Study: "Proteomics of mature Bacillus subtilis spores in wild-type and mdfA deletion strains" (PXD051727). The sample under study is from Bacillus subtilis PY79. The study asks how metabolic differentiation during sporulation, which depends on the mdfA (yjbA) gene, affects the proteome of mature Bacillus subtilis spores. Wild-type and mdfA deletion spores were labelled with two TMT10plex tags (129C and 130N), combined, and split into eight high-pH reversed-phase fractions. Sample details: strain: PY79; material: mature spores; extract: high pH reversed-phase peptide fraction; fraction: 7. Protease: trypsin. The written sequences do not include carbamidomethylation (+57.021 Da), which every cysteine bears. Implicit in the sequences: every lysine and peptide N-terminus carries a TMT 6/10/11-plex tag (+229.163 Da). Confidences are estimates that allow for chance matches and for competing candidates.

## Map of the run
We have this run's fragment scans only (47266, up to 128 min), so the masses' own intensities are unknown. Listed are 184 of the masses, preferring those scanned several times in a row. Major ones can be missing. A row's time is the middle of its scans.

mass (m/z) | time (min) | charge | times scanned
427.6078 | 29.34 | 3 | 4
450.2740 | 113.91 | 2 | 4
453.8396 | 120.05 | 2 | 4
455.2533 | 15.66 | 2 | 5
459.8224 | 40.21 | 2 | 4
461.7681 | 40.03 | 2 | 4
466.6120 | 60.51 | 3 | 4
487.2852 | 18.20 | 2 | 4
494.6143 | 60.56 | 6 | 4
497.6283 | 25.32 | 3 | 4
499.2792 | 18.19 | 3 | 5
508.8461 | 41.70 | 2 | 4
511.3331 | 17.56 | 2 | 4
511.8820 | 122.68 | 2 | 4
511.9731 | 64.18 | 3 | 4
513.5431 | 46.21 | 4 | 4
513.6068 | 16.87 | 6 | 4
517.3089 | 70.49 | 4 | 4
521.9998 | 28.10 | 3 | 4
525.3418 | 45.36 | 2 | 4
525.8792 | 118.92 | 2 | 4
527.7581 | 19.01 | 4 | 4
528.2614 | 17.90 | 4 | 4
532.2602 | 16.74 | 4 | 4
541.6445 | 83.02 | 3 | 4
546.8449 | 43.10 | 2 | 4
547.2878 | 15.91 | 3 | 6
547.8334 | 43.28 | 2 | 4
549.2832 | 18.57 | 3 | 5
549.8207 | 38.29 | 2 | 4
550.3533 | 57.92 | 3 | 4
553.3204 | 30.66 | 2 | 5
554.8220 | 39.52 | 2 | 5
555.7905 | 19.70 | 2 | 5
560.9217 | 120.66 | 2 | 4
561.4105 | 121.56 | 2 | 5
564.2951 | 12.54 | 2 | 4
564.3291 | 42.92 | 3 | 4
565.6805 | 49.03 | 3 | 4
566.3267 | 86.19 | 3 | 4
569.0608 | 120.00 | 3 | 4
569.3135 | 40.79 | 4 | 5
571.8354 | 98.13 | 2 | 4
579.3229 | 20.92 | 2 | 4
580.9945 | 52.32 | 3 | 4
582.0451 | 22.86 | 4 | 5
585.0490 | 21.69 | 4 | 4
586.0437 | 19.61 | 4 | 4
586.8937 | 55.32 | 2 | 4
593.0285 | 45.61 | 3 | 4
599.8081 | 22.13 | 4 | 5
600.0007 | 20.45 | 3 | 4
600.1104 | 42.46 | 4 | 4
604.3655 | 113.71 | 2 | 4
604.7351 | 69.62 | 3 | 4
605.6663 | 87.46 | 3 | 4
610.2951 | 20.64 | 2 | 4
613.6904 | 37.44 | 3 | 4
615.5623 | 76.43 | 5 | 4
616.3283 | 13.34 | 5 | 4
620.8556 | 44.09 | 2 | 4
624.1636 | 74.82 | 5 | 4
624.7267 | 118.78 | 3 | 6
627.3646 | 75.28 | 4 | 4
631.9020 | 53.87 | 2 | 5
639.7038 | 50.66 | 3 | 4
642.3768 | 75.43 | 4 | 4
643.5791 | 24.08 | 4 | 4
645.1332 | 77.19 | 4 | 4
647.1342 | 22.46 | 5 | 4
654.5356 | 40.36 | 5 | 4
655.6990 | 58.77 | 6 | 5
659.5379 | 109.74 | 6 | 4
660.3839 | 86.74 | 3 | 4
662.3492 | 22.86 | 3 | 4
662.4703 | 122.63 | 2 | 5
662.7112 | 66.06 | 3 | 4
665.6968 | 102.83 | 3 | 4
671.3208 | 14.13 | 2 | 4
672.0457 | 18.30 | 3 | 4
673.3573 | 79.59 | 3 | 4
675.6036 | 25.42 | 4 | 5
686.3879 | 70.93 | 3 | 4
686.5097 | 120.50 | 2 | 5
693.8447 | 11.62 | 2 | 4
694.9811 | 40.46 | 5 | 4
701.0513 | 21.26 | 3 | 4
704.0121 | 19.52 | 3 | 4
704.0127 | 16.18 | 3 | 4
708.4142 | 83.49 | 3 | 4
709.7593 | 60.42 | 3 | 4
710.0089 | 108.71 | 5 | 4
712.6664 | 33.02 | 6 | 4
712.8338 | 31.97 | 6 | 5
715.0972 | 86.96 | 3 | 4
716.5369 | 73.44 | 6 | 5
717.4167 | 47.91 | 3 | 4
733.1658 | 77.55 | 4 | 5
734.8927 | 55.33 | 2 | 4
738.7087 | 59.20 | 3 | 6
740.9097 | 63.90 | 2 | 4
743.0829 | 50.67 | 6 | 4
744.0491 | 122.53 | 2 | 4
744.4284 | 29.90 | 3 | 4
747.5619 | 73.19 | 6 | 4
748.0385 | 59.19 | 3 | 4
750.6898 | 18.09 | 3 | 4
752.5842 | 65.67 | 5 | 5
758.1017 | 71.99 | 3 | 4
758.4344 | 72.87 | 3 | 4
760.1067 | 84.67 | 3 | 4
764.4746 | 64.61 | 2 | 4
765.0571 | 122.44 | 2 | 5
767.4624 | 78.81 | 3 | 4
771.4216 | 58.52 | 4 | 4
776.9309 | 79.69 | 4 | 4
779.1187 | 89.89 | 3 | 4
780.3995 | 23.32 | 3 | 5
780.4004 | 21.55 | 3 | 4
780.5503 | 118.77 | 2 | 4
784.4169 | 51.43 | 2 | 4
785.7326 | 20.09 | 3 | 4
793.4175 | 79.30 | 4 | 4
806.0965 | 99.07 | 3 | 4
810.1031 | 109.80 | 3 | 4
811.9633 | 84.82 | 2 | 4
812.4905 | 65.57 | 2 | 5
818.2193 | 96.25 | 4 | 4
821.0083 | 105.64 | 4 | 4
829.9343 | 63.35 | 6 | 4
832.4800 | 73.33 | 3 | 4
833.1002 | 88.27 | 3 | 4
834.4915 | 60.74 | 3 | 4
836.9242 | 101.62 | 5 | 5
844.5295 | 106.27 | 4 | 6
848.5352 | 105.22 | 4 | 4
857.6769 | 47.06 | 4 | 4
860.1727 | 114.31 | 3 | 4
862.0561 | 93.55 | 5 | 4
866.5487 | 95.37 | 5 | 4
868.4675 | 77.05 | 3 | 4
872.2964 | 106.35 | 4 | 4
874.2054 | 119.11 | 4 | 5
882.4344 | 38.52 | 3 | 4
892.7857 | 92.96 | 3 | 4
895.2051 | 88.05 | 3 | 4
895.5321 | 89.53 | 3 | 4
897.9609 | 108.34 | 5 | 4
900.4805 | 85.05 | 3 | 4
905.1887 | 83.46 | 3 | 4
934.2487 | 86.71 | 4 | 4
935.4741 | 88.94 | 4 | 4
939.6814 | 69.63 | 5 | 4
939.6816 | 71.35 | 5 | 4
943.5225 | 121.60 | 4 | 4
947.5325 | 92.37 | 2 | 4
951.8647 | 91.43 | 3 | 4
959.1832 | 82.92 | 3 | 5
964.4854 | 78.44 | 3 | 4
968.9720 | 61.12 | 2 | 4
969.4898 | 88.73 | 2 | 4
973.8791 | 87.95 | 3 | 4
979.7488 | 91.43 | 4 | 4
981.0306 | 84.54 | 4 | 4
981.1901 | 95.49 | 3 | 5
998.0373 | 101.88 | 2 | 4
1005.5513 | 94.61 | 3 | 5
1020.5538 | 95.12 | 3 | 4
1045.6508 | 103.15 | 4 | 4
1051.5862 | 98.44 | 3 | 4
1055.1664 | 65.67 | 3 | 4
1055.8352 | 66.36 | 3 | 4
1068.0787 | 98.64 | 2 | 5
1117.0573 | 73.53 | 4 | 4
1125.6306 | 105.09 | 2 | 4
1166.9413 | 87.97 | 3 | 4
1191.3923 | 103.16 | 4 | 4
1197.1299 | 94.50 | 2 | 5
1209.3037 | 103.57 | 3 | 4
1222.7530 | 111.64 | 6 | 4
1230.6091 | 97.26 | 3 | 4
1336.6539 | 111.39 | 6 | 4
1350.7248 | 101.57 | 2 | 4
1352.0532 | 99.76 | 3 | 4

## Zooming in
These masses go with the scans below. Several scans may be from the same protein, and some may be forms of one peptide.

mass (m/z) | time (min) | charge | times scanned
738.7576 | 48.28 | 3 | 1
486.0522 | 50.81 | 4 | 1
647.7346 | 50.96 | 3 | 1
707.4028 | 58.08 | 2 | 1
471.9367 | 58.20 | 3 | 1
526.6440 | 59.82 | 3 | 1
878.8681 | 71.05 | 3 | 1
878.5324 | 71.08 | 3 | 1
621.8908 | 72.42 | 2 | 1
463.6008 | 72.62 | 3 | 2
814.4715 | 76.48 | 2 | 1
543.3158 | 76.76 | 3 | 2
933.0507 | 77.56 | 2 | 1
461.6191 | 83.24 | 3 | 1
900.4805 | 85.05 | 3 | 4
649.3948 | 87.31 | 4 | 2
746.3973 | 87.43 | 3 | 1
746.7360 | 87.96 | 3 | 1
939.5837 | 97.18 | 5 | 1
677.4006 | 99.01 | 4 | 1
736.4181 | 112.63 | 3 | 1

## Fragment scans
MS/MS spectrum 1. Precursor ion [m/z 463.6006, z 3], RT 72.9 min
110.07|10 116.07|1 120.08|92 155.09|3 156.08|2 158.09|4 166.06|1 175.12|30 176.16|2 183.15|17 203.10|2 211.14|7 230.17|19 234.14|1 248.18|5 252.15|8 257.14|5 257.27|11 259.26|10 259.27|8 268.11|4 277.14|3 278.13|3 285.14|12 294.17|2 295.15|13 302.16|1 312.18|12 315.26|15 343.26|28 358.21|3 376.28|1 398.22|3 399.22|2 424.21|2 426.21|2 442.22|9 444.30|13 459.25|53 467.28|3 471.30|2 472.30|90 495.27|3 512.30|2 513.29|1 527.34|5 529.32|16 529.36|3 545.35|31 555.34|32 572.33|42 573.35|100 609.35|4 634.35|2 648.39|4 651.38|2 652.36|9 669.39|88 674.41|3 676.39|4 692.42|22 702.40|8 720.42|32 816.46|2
Interpreted peaks: 573.35 b3, 120.08 imm(F), 472.30 b2, 669.39 y5, 459.25 y3, 572.33 y4, 555.34 b3-H2O, 720.42 b4, 545.35 a3, 175.12 y1, 343.26 b1, 692.42 a4, 230.17 intact tag, 183.15 PL-CO internal, 315.26 a1, 295.15 y2-NH3, 444.30 a2, 312.18 y2, 285.14 FH internal, 110.07 imm(H), 442.22 y3-NH3, 652.36 y5-NH3, 702.40 b4-H2O, 211.14 PL internal, 257.14 FH-CO internal, 158.09 y1-NH3, 398.22 LFH internal, 495.27 PLFH internal, 358.21 FPL internal, 294.17 y2-H2O, 816.46 y6
Top candidate: IETFPLFHR 99%
Source protein: Putative isomerase YitF (yitF, O06741)

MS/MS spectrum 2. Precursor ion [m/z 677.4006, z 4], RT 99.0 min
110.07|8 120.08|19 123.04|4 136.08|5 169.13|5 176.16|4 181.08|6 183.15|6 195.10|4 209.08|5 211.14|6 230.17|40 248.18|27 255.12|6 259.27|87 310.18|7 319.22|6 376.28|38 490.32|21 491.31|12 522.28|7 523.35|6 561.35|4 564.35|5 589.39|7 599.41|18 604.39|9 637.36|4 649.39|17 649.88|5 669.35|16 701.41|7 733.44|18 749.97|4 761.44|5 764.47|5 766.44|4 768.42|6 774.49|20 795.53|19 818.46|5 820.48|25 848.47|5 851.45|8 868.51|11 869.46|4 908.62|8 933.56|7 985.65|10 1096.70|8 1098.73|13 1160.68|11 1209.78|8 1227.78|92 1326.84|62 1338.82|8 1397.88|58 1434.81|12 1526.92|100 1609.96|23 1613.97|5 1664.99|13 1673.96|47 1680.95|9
Interpreted peaks: 1526.92 b10, 1227.78 b7, 1326.84 b8, 1397.88 b9, 1673.96 b11, 230.17 intact tag, 376.28 y1, 820.48 y6, 1609.96 b11-CH4SO, 490.32 y2, 733.44 y5, 1098.73 b6, 985.65 b5, 589.39 y3, 933.56 y7
Top candidate: TTKPVLEVAEM[Oxidation]VLSGSVNK picked at isotope +1 99%
Source protein: Acetylglutamate kinase (argB, P68729)

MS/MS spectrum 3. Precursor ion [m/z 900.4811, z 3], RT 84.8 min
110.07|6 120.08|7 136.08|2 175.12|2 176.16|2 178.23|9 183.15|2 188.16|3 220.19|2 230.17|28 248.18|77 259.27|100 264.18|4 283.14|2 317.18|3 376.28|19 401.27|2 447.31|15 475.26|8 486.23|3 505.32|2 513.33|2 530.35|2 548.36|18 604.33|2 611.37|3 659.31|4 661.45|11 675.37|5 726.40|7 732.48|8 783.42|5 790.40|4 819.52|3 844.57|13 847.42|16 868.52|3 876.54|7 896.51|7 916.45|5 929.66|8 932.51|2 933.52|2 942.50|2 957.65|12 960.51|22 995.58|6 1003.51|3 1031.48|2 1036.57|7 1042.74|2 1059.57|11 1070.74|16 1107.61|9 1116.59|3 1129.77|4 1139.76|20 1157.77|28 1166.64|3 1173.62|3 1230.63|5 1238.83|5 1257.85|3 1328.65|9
Interpreted peaks: 230.17 intact tag, 960.51 b8, 376.28 y1, 548.36 y3, 847.42 b7, 447.31 y2, 1059.57 b9, 661.45 y4, 1107.61 y9, 732.48 y5, 1036.57 y8, 120.08 imm(F), 726.40 y12-NH3²⁺, 896.51 b8-CH4SO, 876.54 y7, 995.58 b9-CH4SO, 783.42 y14-NH3²⁺, 1230.63 b12, 675.37 b5, 790.40 b6, 1173.62 b11, 1166.64 b12-CH4SO, 819.52 y6, 611.37 b5-CH4SO, 1116.59 b10, 932.51 a8, 604.33 b4, 942.50 b8-H2O, 530.35 y3-H2O
Top candidate: GM[Oxidation]LGAN[Deamidated]GIVGGGFTLACGSALTAK picked at isotope +1 90%
Source protein: Acetoin:2,6-dichlorophenolindophenol oxidoreductase subunit alpha (acoA, O31404)

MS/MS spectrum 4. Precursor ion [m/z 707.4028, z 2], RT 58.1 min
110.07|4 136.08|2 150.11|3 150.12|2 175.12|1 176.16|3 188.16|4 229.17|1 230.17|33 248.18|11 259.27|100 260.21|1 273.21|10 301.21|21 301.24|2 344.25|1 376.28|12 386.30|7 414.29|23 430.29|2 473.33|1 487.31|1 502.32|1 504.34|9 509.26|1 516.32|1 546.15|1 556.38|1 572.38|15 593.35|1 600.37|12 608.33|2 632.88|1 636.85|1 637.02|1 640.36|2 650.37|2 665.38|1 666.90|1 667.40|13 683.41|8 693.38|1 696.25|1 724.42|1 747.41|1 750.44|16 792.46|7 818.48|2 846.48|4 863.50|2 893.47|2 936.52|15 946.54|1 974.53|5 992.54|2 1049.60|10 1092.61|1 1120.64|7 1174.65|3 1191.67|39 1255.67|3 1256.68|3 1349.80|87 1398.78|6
Interpreted peaks: 230.17 intact tag, 414.29 b2, 301.21 b1, 750.44 y4-CH4SO, 936.52 y5-CH4SO, 572.38 a3, 667.40 y3, 376.28 y1, 600.37 b3, 1049.60 y6-CH4SO, 273.21 a1, 504.34 y2, 683.41 b4-CH4SO, 386.30 a2, 974.53 b6-CH4SO, 846.48 b5-CH4SO, 650.37 y3-NH3, 136.08 imm(Y), 747.41 b4, 487.31 y2-NH3
Top candidate: ALWM[Oxidation]YQK 99%
Source protein: Acetoin:2,6-dichlorophenolindophenol oxidoreductase subunit alpha (acoA, O31404)

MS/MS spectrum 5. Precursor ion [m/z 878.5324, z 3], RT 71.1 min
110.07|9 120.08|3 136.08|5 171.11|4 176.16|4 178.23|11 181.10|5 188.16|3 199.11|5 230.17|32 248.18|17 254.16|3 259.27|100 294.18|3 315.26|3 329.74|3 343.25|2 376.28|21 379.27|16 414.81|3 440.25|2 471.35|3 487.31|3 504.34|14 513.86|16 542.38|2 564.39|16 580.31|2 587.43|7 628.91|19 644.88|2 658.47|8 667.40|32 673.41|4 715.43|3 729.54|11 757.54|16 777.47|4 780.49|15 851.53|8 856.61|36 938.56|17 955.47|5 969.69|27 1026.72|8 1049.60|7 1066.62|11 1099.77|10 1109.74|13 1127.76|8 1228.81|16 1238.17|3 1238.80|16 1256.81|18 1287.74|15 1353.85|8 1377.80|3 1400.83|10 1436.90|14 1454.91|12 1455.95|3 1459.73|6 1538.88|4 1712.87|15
Interpreted peaks: 856.61 b4, 230.17 intact tag, 667.40 y3, 969.69 b5, 376.28 y1, 628.91 b8²⁺, 1256.81 b8, 938.56 y6, 564.39 b7²⁺, 379.27 b3²⁺, 1238.80 b8-H2O, 513.86 b6²⁺, 757.54 b3, 1228.81 a8, 780.49 y4, 504.34 y2, 1436.90 b10-H2O, 1109.74 b7-H2O, 1454.91 b10, 729.54 a3, 1066.62 y7, 1099.77 a7, 658.47 b2, 851.53 y5, 1127.76 b7, 1026.72 b6, 1353.85 b9, 1049.60 y7-NH3, 587.43 b1, 181.10 PT-H2O internal, 199.11 PT internal, 136.08 imm(Y), 171.11 AV internal, 1377.80 y10, 487.31 y2-NH3, 329.74 b2²⁺, 440.25 PTIQ internal
Top candidate: KAVVLGTEPTIQSAIYQK 99%
Source protein: Broad specificity amino-acid racemase RacX (racX, P32960)

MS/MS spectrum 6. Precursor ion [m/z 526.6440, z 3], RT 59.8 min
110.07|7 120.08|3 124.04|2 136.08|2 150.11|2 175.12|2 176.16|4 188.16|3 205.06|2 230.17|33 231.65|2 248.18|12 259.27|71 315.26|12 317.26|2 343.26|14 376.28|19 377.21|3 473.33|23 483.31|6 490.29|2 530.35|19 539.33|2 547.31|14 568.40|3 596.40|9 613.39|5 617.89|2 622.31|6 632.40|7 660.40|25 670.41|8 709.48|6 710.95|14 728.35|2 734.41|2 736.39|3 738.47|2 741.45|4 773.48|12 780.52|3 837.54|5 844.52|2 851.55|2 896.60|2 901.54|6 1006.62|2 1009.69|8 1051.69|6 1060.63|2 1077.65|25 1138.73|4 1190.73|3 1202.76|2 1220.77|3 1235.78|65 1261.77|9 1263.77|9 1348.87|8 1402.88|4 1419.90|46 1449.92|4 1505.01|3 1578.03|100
Interpreted peaks: 230.17 intact tag, 660.40 b4, 473.33 y2, 530.35 y3, 376.28 y1, 547.31 b3, 773.48 b5, 596.40 b4-CH4SO, 670.41 y5-CH4SO, 632.40 a4, 483.31 b3-CH4SO, 901.54 b7, 709.48 b5-CH4SO, 613.39 y4-CH4SO, 837.54 b7-CH4SO, 741.45 y6-CH4SO, 780.52 b6-CH4SO, 377.21 b1, 490.29 b2, 844.52 b6, 734.41 y5
Top candidate: M[Oxidation]IGILAGM[Oxidation]GPK 99%
Source protein: Broad specificity amino-acid racemase RacX (racX, P32960)

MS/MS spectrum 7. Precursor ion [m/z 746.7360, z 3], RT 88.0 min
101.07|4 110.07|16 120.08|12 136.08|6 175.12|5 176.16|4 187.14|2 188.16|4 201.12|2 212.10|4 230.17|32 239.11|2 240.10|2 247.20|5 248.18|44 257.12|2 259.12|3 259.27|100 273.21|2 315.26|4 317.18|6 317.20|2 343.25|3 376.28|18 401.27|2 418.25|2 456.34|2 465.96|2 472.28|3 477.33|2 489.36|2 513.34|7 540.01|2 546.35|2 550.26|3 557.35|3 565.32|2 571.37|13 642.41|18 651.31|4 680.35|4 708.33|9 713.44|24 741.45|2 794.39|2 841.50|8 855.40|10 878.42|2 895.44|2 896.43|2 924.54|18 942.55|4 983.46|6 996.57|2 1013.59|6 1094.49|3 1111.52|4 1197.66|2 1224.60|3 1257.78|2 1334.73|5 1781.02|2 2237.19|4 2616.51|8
Interpreted peaks: 230.17 intact tag, 713.44 b5, 642.41 b4, 924.54 b7-H2O, 571.37 b3, 120.08 imm(F), 855.40 y9, 708.33 y8, 841.50 b6, 1013.59 b8, 983.46 y10, 175.12 y1, 942.55 b7, 1111.52 y11, 315.26 a1, 651.31 y7, 101.07 imm(Q), 343.25 b1, 1094.49 y11-NH3, 550.26 y6, 1224.60 y12, 456.34 b2
Top candidate: LIDAAQTALQQFGTGSSGSR picked at isotope +1 90%
Source protein: 8-amino-7-oxononanoate synthase 2 (bioF, P53556)

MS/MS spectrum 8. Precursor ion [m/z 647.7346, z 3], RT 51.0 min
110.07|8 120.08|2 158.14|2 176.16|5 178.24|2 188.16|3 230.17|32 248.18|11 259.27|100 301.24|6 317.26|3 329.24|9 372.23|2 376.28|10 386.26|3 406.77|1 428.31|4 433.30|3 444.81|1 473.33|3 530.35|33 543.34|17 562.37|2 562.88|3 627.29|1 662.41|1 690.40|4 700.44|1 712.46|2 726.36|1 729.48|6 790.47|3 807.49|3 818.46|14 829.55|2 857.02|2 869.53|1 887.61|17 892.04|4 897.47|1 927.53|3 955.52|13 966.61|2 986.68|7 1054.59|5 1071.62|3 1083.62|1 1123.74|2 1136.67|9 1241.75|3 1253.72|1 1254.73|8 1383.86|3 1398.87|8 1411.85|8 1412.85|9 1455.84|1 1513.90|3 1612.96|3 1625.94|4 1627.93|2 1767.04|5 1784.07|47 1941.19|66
Interpreted peaks: 1941.19 precursor, 530.35 y3, 230.17 intact tag, 543.34 b3, 887.61 y4, 818.46 b5, 955.52 b6, 376.28 y1, 329.24 b1, 1412.85 b8 isotope, 1411.85 b8, 110.07 imm(H), 1398.87 y8, 986.68 y5, 301.24 a1, 1054.59 b7, 690.40 b4, 428.31 b2, 790.47 a5, 433.30 y2, 1513.90 y9, 927.53 a6, 1612.96 y10, 1383.86 a8, 1123.74 y6, 562.37 y6²⁺, 120.08 imm(F), 662.41 a4
Top candidate: VVDFQHVKPGK 99%
Source protein: Elongation factor P (efp, P49778)

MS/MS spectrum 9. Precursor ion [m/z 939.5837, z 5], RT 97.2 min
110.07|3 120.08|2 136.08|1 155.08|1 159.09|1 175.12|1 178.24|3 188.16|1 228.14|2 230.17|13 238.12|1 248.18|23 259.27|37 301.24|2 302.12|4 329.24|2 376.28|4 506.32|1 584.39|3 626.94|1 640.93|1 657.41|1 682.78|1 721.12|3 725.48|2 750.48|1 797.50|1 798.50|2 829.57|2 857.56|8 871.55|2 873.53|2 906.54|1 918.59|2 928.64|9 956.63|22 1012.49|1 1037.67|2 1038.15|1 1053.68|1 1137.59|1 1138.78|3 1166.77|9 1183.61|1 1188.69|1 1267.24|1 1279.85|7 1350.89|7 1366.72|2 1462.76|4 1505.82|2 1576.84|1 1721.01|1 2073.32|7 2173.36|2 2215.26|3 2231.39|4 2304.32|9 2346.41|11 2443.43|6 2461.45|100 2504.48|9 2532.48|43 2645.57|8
Interpreted peaks: -
Top candidate: no reliable match

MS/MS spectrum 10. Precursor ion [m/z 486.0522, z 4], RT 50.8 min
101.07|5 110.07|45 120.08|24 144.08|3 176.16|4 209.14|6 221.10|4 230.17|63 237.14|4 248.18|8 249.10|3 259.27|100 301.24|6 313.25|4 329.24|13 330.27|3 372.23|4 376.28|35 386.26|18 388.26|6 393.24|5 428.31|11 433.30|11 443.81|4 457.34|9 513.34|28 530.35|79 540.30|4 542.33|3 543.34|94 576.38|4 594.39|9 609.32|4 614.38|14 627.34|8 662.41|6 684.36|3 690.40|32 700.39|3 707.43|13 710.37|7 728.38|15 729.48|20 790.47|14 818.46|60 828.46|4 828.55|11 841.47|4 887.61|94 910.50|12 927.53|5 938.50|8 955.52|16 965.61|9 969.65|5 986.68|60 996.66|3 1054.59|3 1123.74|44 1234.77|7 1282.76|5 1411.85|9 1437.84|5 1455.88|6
The same neutral mass as scan 8, at another charge and at about the same time. The peaks in common include scan 8's b7, b8, y1, y2, y3, y4, y5 and y6.
Interpreted peaks: 887.61 y4, 543.34 b3, 530.35 y3, 230.17 intact tag, 986.68 y5, 818.46 b5, 110.07 imm(H), 1123.74 y6, 376.28 y1, 690.40 b4, 120.08 imm(F), 955.52 b6, 790.47 a5, 329.24 b1, 428.31 b2, 433.30 y2, 457.34 VK internal, 1411.85 b8, 594.39 HVK internal, 938.50 b6-NH3, 1234.77 y7-NH3, 662.41 a4, 209.14 HV-CO internal, 301.24 a1, 927.53 a6, 969.65 y5-NH3, 101.07 imm(Q), 237.14 HV internal, 1054.59 b7
Top candidate: VVDFQHVKPGK 99%
Source protein: Elongation factor P (efp, P49778)

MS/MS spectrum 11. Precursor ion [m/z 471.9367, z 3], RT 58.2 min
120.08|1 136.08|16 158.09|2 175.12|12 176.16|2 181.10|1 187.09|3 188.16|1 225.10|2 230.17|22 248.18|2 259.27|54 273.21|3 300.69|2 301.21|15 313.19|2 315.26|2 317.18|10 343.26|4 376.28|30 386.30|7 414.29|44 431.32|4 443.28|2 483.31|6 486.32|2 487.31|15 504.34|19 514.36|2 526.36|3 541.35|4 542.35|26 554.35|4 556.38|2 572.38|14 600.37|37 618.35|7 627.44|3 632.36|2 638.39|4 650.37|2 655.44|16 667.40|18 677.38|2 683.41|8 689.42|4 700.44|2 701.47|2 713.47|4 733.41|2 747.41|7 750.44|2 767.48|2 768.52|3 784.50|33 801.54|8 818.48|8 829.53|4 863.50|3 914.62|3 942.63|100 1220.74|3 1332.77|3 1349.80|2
Same neutral mass as scan 4, at another charge and at about the same time. Shared peaks include scan 4's b1, b2, b3, b4, y1, y2 and y3.
Interpreted peaks: 414.29 b2, 600.37 b3, 376.28 y1, 230.17 intact tag, 504.34 y2, 667.40 y3, 136.08 imm(Y), 301.21 b1, 487.31 y2-NH3, 572.38 a3, 683.41 b4-CH4SO, 747.41 b4, 386.30 a2, 273.21 a1, 486.32 y2-H2O, 650.37 y3-NH3, 750.44 y4-CH4SO
Top candidate: ALWM[Oxidation]YQK 99%
Source protein: Acetoin:2,6-dichlorophenolindophenol oxidoreductase subunit alpha (acoA, O31404)

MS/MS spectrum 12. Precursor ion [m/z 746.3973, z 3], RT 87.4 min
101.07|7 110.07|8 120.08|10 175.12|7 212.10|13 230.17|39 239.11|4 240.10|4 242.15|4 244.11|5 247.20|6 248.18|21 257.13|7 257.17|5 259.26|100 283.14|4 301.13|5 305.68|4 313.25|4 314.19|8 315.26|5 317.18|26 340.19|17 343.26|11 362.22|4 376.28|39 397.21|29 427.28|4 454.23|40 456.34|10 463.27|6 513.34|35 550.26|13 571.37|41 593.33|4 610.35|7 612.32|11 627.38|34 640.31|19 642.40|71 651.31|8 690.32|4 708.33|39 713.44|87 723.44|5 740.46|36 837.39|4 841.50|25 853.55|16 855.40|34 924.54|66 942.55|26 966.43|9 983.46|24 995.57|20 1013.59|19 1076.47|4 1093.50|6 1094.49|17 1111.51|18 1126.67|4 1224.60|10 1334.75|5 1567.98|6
Interpreted peaks: 713.44 b5, 642.40 b4, 924.54 b7-H2O, 571.37 b3, 708.33 y8, 230.17 intact tag, 855.40 y9, 942.55 b7, 841.50 b6, 983.46 y10, 995.57 b8-H2O, 1013.59 b8, 1111.51 y11, 1094.49 y11-NH3, 550.26 y6, 343.26 b1, 456.34 b2, 120.08 imm(F), 1224.60 y12, 966.43 y10-NH3, 651.31 y7, 175.12 y1, 101.07 imm(Q), 257.13 QQ internal, 1093.50 y11-H2O, 315.26 a1, 242.15 LQ internal, 1126.67 b9, 837.39 y9-H2O, 690.32 y8-H2O
Top candidate: LIDAAQTALQQFGTGSSGSR 99%
Source protein: 8-amino-7-oxononanoate synthase 2 (bioF, P53556)

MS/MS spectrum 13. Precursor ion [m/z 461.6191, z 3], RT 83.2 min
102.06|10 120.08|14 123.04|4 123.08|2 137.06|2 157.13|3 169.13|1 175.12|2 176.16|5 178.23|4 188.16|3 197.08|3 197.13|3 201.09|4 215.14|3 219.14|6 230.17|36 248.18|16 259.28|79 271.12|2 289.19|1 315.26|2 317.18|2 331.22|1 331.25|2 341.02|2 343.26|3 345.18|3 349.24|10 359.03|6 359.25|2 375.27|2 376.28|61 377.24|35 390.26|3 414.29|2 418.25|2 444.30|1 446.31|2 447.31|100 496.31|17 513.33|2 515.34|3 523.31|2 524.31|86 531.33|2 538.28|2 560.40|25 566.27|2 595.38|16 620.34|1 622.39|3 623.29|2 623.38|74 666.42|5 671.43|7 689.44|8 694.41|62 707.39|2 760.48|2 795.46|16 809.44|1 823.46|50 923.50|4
Interpreted peaks: 447.31 y2, 524.31 b2, 623.38 b3, 694.41 b4, 376.28 y1, 823.46 b5, 230.17 intact tag, 377.24 b1, 560.40 y3, 496.31 a2, 795.46 a5, 595.38 a3, 120.08 imm(F), 102.06 imm(E), 349.24 a1, 689.44 y4, 671.43 y4-H2O, 666.42 a4, 201.09 AE internal, 760.48 y5, 359.25 y1-NH3
Top candidate: FFVAELAK 99%
Source protein: Acetylglutamate kinase (argB, P68729)

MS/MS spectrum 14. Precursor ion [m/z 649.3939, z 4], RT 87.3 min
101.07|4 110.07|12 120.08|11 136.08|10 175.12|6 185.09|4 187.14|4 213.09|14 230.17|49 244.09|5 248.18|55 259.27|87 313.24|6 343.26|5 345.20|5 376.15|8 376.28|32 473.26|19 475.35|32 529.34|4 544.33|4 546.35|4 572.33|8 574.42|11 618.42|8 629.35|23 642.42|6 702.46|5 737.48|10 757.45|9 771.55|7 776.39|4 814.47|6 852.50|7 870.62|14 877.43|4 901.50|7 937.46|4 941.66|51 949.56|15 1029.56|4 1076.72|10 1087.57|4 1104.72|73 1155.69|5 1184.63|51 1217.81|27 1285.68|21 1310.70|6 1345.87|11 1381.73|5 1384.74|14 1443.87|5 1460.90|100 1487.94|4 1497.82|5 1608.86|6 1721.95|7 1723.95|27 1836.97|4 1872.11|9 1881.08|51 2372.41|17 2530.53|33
Interpreted peaks: 1460.90 b9, 1104.72 b6, 941.66 b5, 230.17 intact tag, 376.28 y1, 475.35 y2, 1217.81 b7, 1723.95 y13, 949.56 y6, 870.62 b4, 213.09 PD internal, 574.42 y3, 1345.87 b8, 737.48 y4, 136.08 imm(Y), 376.15 PDY internal, 771.55 b3, 852.50 y5, 1443.87 b9-NH3, 244.09 QD internal, 101.07 imm(Q), 185.09 PD-CO internal
Top candidate: KIAVAYIQDIAPDYVVK picked at isotope +1 95%
Source protein: Spore germination protein B1 (gerBA, P39569)

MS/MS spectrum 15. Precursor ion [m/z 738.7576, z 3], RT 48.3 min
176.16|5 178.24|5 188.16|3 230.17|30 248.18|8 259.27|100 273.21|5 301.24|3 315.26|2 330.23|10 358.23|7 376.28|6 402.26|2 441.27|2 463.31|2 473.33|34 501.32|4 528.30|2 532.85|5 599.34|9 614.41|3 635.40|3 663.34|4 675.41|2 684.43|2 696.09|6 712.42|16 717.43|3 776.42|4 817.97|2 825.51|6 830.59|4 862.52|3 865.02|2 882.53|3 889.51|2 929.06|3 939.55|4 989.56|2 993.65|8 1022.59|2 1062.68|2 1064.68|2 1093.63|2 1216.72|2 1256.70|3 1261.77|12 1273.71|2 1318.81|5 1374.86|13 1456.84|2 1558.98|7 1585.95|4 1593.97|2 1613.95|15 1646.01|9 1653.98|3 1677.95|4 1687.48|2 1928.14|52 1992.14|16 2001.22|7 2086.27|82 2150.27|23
Interpreted peaks: 473.33 y2, 230.17 intact tag, 712.42 b5-CH4SO, 1374.86 y9-CH4SO, 1261.77 y8-CH4SO, 330.23 a1, 599.34 b4-CH4SO, 1646.01 y12-CH4SO, 993.65 y4, 358.23 b1, 1558.98 y11-CH4SO, 376.28 y1, 825.51 b6-CH4SO, 532.85 y5²⁺, 663.34 b4, 830.59 y3, 776.42 b5, 1677.95 b12-CH4SO, 939.55 b8-CH4SO, 882.53 b7-CH4SO, 717.43 precursor-CH4SO³⁺, 1064.68 y5, 528.30 b3-CH4SO, 441.27 b2-CH4SO, 889.51 b6
Top candidate: QM[Oxidation]SAILGGM[Oxidation]AYKPK 90%
Source protein: Uncharacterized protein YrvC (yrvC, O32046)

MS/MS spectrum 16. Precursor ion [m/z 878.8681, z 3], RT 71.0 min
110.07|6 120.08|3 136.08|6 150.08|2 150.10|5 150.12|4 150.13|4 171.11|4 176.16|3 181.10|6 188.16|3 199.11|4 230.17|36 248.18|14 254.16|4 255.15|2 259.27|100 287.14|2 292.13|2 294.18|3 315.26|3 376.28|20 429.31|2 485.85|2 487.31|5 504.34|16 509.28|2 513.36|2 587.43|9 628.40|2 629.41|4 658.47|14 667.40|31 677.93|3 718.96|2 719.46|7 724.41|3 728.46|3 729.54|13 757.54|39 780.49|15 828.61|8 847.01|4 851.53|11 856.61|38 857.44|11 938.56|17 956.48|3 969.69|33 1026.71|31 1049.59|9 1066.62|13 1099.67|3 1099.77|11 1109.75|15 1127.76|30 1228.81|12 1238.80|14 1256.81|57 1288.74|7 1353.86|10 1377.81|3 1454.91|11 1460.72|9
Interpreted peaks: 1256.81 b8, 757.54 b3, 856.61 b4, 230.17 intact tag, 969.69 b5, 667.40 y3, 1026.71 b6, 1127.76 b7, 376.28 y1, 938.56 y6, 504.34 y2, 780.49 y4, 1109.75 b7-H2O, 658.47 b2, 1238.80 b8-H2O, 729.54 a3, 1066.62 y7, 1228.81 a8, 851.53 y5, 1454.91 b10, 1099.77 a7, 1353.86 b9, 1049.59 y7-NH3, 587.43 b1, 828.61 a4, 719.46 b10-H2O²⁺ isotope, 136.08 imm(Y), 181.10 PT-H2O internal, 487.31 y2-NH3, 199.11 PT internal, 171.11 AV internal, 1377.81 y10, 718.96 b10-H2O²⁺, 287.14 QSA internal, 292.13 YQ internal
Top candidate: KAVVLGTEPTIQSAIYQK picked at isotope +1 99%
Source protein: Broad specificity amino-acid racemase RacX (racX, P32960)

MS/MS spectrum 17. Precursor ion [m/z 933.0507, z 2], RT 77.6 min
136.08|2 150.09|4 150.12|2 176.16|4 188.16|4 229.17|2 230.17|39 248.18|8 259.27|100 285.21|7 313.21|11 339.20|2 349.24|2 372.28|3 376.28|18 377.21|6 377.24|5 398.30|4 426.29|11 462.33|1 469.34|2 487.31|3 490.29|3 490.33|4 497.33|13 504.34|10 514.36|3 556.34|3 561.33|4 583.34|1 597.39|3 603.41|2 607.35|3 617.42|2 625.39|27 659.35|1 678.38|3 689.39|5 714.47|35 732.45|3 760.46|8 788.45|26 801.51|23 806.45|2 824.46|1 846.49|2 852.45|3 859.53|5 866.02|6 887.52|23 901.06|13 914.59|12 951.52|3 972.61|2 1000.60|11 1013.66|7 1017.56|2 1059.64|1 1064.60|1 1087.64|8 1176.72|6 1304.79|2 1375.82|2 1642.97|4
Interpreted peaks: 230.17 intact tag, 714.47 y4, 625.39 b4-CH4SO, 788.45 b5-CH4SO, 801.51 y5, 887.52 b6-CH4SO, 376.28 y1, 901.06 precursor-CH4SO²⁺, 497.33 b3-CH4SO, 914.59 y6, 426.29 b2-CH4SO, 1000.60 b7-CH4SO, 504.34 y2, 1087.64 b8-CH4SO, 1013.66 y7, 377.21 b1, 1176.72 y8, 689.39 b4, 561.33 b3, 852.45 b5, 487.31 y2-NH3, 490.29 b2, 951.52 b6, 1375.82 y10, 617.42 y3, 339.20 PLQ internal, 1304.79 y9, 136.08 imm(Y), 1064.60 b7, 824.46 a5
Top candidate: M[Oxidation]LAQYVISPLQK 99%
Source protein: Spore germination protein B1 (gerBA, P39569)
Further peaks fit a co-eluting peptide: FILENTLQACAK (2+, m/z 933.53): 490.33 b2, 603.41 b3, 607.35 y3, 678.38 y4, 732.45 b4, 806.45 y5, 846.49 b5

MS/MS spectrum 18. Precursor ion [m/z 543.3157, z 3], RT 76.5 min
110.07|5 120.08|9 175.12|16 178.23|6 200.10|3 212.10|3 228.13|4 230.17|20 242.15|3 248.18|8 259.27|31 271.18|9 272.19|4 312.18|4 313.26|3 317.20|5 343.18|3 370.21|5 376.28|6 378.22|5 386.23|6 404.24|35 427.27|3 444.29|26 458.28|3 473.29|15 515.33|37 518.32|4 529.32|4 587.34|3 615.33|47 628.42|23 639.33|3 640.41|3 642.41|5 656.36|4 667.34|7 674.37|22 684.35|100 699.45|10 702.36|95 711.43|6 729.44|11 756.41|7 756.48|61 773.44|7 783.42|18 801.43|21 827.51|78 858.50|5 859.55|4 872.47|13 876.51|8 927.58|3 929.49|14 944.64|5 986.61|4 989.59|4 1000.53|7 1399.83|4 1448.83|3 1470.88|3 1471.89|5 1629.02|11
Interpreted peaks: 684.35 b5-H2O, 702.36 b5, 827.51 y9, 756.48 y8, 615.33 b4, 515.33 y5, 404.24 b2, 444.29 y4, 628.42 y6, 674.37 a5, 801.43 b6, 230.17 intact tag, 783.42 b6-H2O, 175.12 y1, 473.29 a3, 929.49 b8, 872.47 b7, 699.45 y7, 271.18 y2-NH3, 773.44 a6, 1000.53 b9, 386.23 b2-H2O, 317.20 b1, 228.13 VAG internal, 200.10 AGA internal, 587.34 a4, 242.15 GAL internal, 427.27 y4-NH3, 212.10 PN internal
Top candidate: SSPNSVAGALAGVLR 99%
Source protein: Stage V sporulation protein S (spoVS, P45693)

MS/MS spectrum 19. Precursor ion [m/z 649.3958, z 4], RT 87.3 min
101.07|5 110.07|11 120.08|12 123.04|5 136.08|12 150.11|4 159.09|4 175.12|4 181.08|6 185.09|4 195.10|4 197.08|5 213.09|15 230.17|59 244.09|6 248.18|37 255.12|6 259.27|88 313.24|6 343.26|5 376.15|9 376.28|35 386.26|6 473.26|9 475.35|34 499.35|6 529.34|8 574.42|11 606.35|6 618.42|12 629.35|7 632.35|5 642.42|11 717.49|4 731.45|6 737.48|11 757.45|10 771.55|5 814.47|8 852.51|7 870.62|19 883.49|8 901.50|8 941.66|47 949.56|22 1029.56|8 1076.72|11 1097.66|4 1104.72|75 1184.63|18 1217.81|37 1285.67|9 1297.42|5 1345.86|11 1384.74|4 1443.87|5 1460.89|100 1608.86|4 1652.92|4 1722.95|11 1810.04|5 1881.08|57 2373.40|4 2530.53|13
Interpreted peaks: 1460.89 b9, 1104.72 b6, 230.17 intact tag, 941.66 b5, 1217.81 b7, 376.28 y1, 475.35 y2, 949.56 y6, 870.62 b4, 213.09 PD internal, 136.08 imm(Y), 574.42 y3, 1076.72 a6, 737.48 y4, 1345.86 b8, 376.15 PDY internal, 852.51 y5, 244.09 QD internal, 771.55 b3, 1443.87 b9-NH3, 101.07 imm(Q), 1652.92 y12, 185.09 PD-CO internal
Top candidate: KIAVAYIQDIAPDYVVK picked at isotope +1 98%
Source protein: Spore germination protein B1 (gerBA, P39569)

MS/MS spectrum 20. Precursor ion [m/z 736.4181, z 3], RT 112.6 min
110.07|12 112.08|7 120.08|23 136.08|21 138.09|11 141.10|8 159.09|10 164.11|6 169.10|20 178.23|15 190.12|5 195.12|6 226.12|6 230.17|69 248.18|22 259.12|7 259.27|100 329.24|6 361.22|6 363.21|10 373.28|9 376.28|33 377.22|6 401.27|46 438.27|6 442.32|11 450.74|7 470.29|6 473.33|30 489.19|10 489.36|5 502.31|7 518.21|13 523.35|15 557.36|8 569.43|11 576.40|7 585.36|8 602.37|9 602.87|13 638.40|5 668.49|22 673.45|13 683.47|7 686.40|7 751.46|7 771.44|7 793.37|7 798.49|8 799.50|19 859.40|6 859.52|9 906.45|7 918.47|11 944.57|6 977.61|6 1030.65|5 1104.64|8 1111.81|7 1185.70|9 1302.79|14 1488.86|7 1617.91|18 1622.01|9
Interpreted peaks: 230.17 intact tag, 668.49 b4, 136.08 imm(Y), 569.43 b3, 906.45 y8, 793.37 y7, 361.22 y3
Top candidate: LLIVPM[Oxidation]LYLISEDTVSR 30%
Source protein: Beta-galactosidase GanA (ganA, O07012), if the peptide is right

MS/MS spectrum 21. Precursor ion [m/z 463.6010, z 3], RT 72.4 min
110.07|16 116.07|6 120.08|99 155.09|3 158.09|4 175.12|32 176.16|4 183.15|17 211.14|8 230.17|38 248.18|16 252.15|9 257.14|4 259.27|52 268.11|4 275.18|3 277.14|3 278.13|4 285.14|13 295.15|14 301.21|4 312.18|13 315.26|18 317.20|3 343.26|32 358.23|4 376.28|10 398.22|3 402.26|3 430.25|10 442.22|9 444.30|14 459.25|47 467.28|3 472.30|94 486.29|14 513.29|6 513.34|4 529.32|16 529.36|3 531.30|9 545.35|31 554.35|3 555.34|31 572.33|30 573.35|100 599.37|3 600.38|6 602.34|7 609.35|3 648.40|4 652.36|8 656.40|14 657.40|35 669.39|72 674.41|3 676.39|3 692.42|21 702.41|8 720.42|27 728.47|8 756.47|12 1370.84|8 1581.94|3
The same precursor as scan 1. Recurring here: that scan's b2, b3, b4, y1, y2, y3, y4 and y5.
Interpreted peaks: 573.35 b3, 120.08 imm(F), 472.30 b2, 669.39 y5, 459.25 y3, 230.17 intact tag, 175.12 y1, 343.26 b1, 545.35 a3, 555.34 b3-H2O, 572.33 y4, 720.42 b4, 692.42 a4, 315.26 a1, 183.15 PL-CO internal, 110.07 imm(H), 295.15 y2-NH3, 444.30 a2, 285.14 FH internal, 312.18 y2, 442.22 y3-NH3, 652.36 y5-NH3, 702.41 b4-H2O, 211.14 PL internal, 257.14 FH-CO internal, 158.09 y1-NH3, 398.22 LFH internal
Top candidate: IETFPLFHR 99%
Source protein: Putative isomerase YitF (yitF, O06741)

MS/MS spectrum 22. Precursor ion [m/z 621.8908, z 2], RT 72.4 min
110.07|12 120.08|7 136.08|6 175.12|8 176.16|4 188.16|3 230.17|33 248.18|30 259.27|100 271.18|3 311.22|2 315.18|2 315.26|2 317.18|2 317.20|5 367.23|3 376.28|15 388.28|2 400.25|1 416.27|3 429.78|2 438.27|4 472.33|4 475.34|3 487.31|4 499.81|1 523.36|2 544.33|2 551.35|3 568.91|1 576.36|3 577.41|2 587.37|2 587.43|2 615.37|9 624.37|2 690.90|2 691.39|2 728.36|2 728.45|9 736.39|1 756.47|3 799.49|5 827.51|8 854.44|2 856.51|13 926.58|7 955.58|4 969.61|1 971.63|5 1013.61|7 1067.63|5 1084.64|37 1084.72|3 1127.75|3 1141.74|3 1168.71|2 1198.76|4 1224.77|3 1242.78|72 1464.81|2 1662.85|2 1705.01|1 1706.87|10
Relative to scan 18, this peptide measures about 385.16 Da lighter. Recurring here: scan 18's b1, y1, y8 and y9. Shifted by that mass: scan 18's b6 to 416.27 (b2 here), b7 to 487.31 (b3 here), b8 to 544.33 (b4 here), b9 to 615.37 (b5 here).
Interpreted peaks: 1242.78 precursor, 230.17 intact tag, 856.51 b8, 728.45 b6, 615.37 b5, 175.12 y1, 827.51 y9, 926.58 y10, 799.49 b7, 317.20 b1, 955.58 b9, 487.31 b3, 756.47 y8, 271.18 y2-NH3, 416.27 b2, 544.33 b4, 587.37 a5, 388.28 a2
Top candidate: SVAGALAGVLR 99%
Source protein: Stage V sporulation protein S (spoVS, P45693)

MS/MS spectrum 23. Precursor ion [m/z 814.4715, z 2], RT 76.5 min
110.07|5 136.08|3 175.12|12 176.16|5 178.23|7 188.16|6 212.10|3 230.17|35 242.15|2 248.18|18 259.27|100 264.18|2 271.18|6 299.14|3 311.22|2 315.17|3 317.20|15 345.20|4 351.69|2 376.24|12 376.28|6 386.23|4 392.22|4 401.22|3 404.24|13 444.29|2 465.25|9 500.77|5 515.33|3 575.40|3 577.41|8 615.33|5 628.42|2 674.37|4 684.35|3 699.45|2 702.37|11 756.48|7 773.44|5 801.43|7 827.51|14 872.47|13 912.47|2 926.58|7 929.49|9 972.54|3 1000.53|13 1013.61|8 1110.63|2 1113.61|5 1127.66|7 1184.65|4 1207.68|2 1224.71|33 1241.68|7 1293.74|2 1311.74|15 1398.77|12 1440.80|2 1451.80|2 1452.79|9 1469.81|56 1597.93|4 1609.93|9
The same neutral mass as scan 18, at another charge and at about the same time. Recurring here: that scan's b9, y1, y4, y5, y6, y7, y8 and y9.
Interpreted peaks: 230.17 intact tag, 1224.71 y13, 317.20 b1, 1311.74 y14, 827.51 y9, 404.24 b2, 872.47 b7, 1000.53 b9, 376.24 a2, 175.12 y1, 702.37 b5, 929.49 b8, 1013.61 y11, 801.43 b6, 1241.68 b12, 756.48 y8, 1127.66 y12, 926.58 y10, 271.18 y2-NH3, 773.44 a6, 615.33 b4, 1113.61 b10, 674.37 a5, 386.23 b2-H2O, 1184.65 b11, 315.17 SVAG internal, 972.54 a9, 515.33 y5, 299.14 SPN internal, 684.35 b5-H2O, 212.10 PN internal, 1207.68 y13-NH3, 628.42 y6, 1110.63 y12-NH3, 444.29 y4, 1293.74 y14-H2O, 912.47 b8-NH3, 242.15 GAL internal, 699.45 y7
Top candidate: SSPNSVAGALAGVLR 99%
Source protein: Stage V sporulation protein S (spoVS, P45693)

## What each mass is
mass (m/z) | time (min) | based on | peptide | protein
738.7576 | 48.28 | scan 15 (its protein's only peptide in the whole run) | QM[Oxidation]SAILGGM[Oxidation]AYKPK | yrvC (rests on one peptide)
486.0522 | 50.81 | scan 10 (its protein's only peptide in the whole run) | VVDFQHVKPGK | efp (rests on one peptide)
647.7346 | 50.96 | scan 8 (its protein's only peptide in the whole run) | VVDFQHVKPGK | efp (rests on one peptide)
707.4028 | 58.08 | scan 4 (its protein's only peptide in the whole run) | ALWM[Oxidation]YQK | acoA (rests on one peptide)
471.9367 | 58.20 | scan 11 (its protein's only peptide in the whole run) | ALWM[Oxidation]YQK | acoA (rests on one peptide)
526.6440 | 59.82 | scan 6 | M[Oxidation]IGILAGM[Oxidation]GPK | racX
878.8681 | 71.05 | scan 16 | KAVVLGTEPTIQSAIYQK picked at isotope +1 | racX
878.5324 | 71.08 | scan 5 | KAVVLGTEPTIQSAIYQK | racX
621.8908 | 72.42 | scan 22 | SVAGALAGVLR | spoVS
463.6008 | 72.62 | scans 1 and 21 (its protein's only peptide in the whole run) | IETFPLFHR | yitF (rests on one peptide)
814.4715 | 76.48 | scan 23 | SSPNSVAGALAGVLR | spoVS
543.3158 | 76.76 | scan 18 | SSPNSVAGALAGVLR | spoVS
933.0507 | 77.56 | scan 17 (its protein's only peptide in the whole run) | M[Oxidation]LAQYVISPLQK | gerBA (rests on one peptide)
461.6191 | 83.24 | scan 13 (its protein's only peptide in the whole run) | FFVAELAK | argB (rests on one peptide)
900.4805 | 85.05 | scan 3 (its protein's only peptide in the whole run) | GM[Oxidation]LGAN[Deamidated]GIVGGGFTLACGSALTAK picked at isotope +1 | acoA (rests on one peptide)
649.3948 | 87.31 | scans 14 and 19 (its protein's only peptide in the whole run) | KIAVAYIQDIAPDYVVK picked at isotope +1 | gerBA (rests on one peptide)
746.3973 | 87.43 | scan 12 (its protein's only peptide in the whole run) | LIDAAQTALQQFGTGSSGSR | bioF (rests on one peptide)
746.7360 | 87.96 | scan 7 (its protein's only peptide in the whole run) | LIDAAQTALQQFGTGSSGSR picked at isotope +1 | bioF (rests on one peptide)
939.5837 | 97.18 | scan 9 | not assigned | -
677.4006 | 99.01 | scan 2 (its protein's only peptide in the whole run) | TTKPVLEVAEM[Oxidation]VLSGSVNK picked at isotope +1 | argB (rests on one peptide)
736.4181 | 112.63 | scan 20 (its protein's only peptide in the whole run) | LLIVPM[Oxidation]LYLISEDTVSR (only a guess) | ganA, if the peptide is right (rests on one peptide)

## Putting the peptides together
- Scans 2 and 13: 2 peptides of Acetylglutamate kinase (argB, P68729). These scans cover residues 65-91 of its 258 residues.
- Scans 3, 4 and 11: 2 peptides of Acetoin:2,6-dichlorophenolindophenol oxidoreductase subunit alpha (acoA, O31404). These scans cover residues 16-22 and 116-139 of its 333 residues.
- Scans 5, 6 and 16: 2 peptides of Broad specificity amino-acid racemase RacX (racX, P32960). These scans cover residues 1-11 and 117-134 of its 227 residues.
- Scans 14, 17 and 19: 2 peptides of Spore germination protein B1 (gerBA, P39569). These scans cover residues 51-62 and 175-191 of its 483 residues.
- Scans 18, 22 and 23: 2 peptides of Stage V sporulation protein S (spoVS, P45693). These scans cover residues 10-24 of its 86 residues.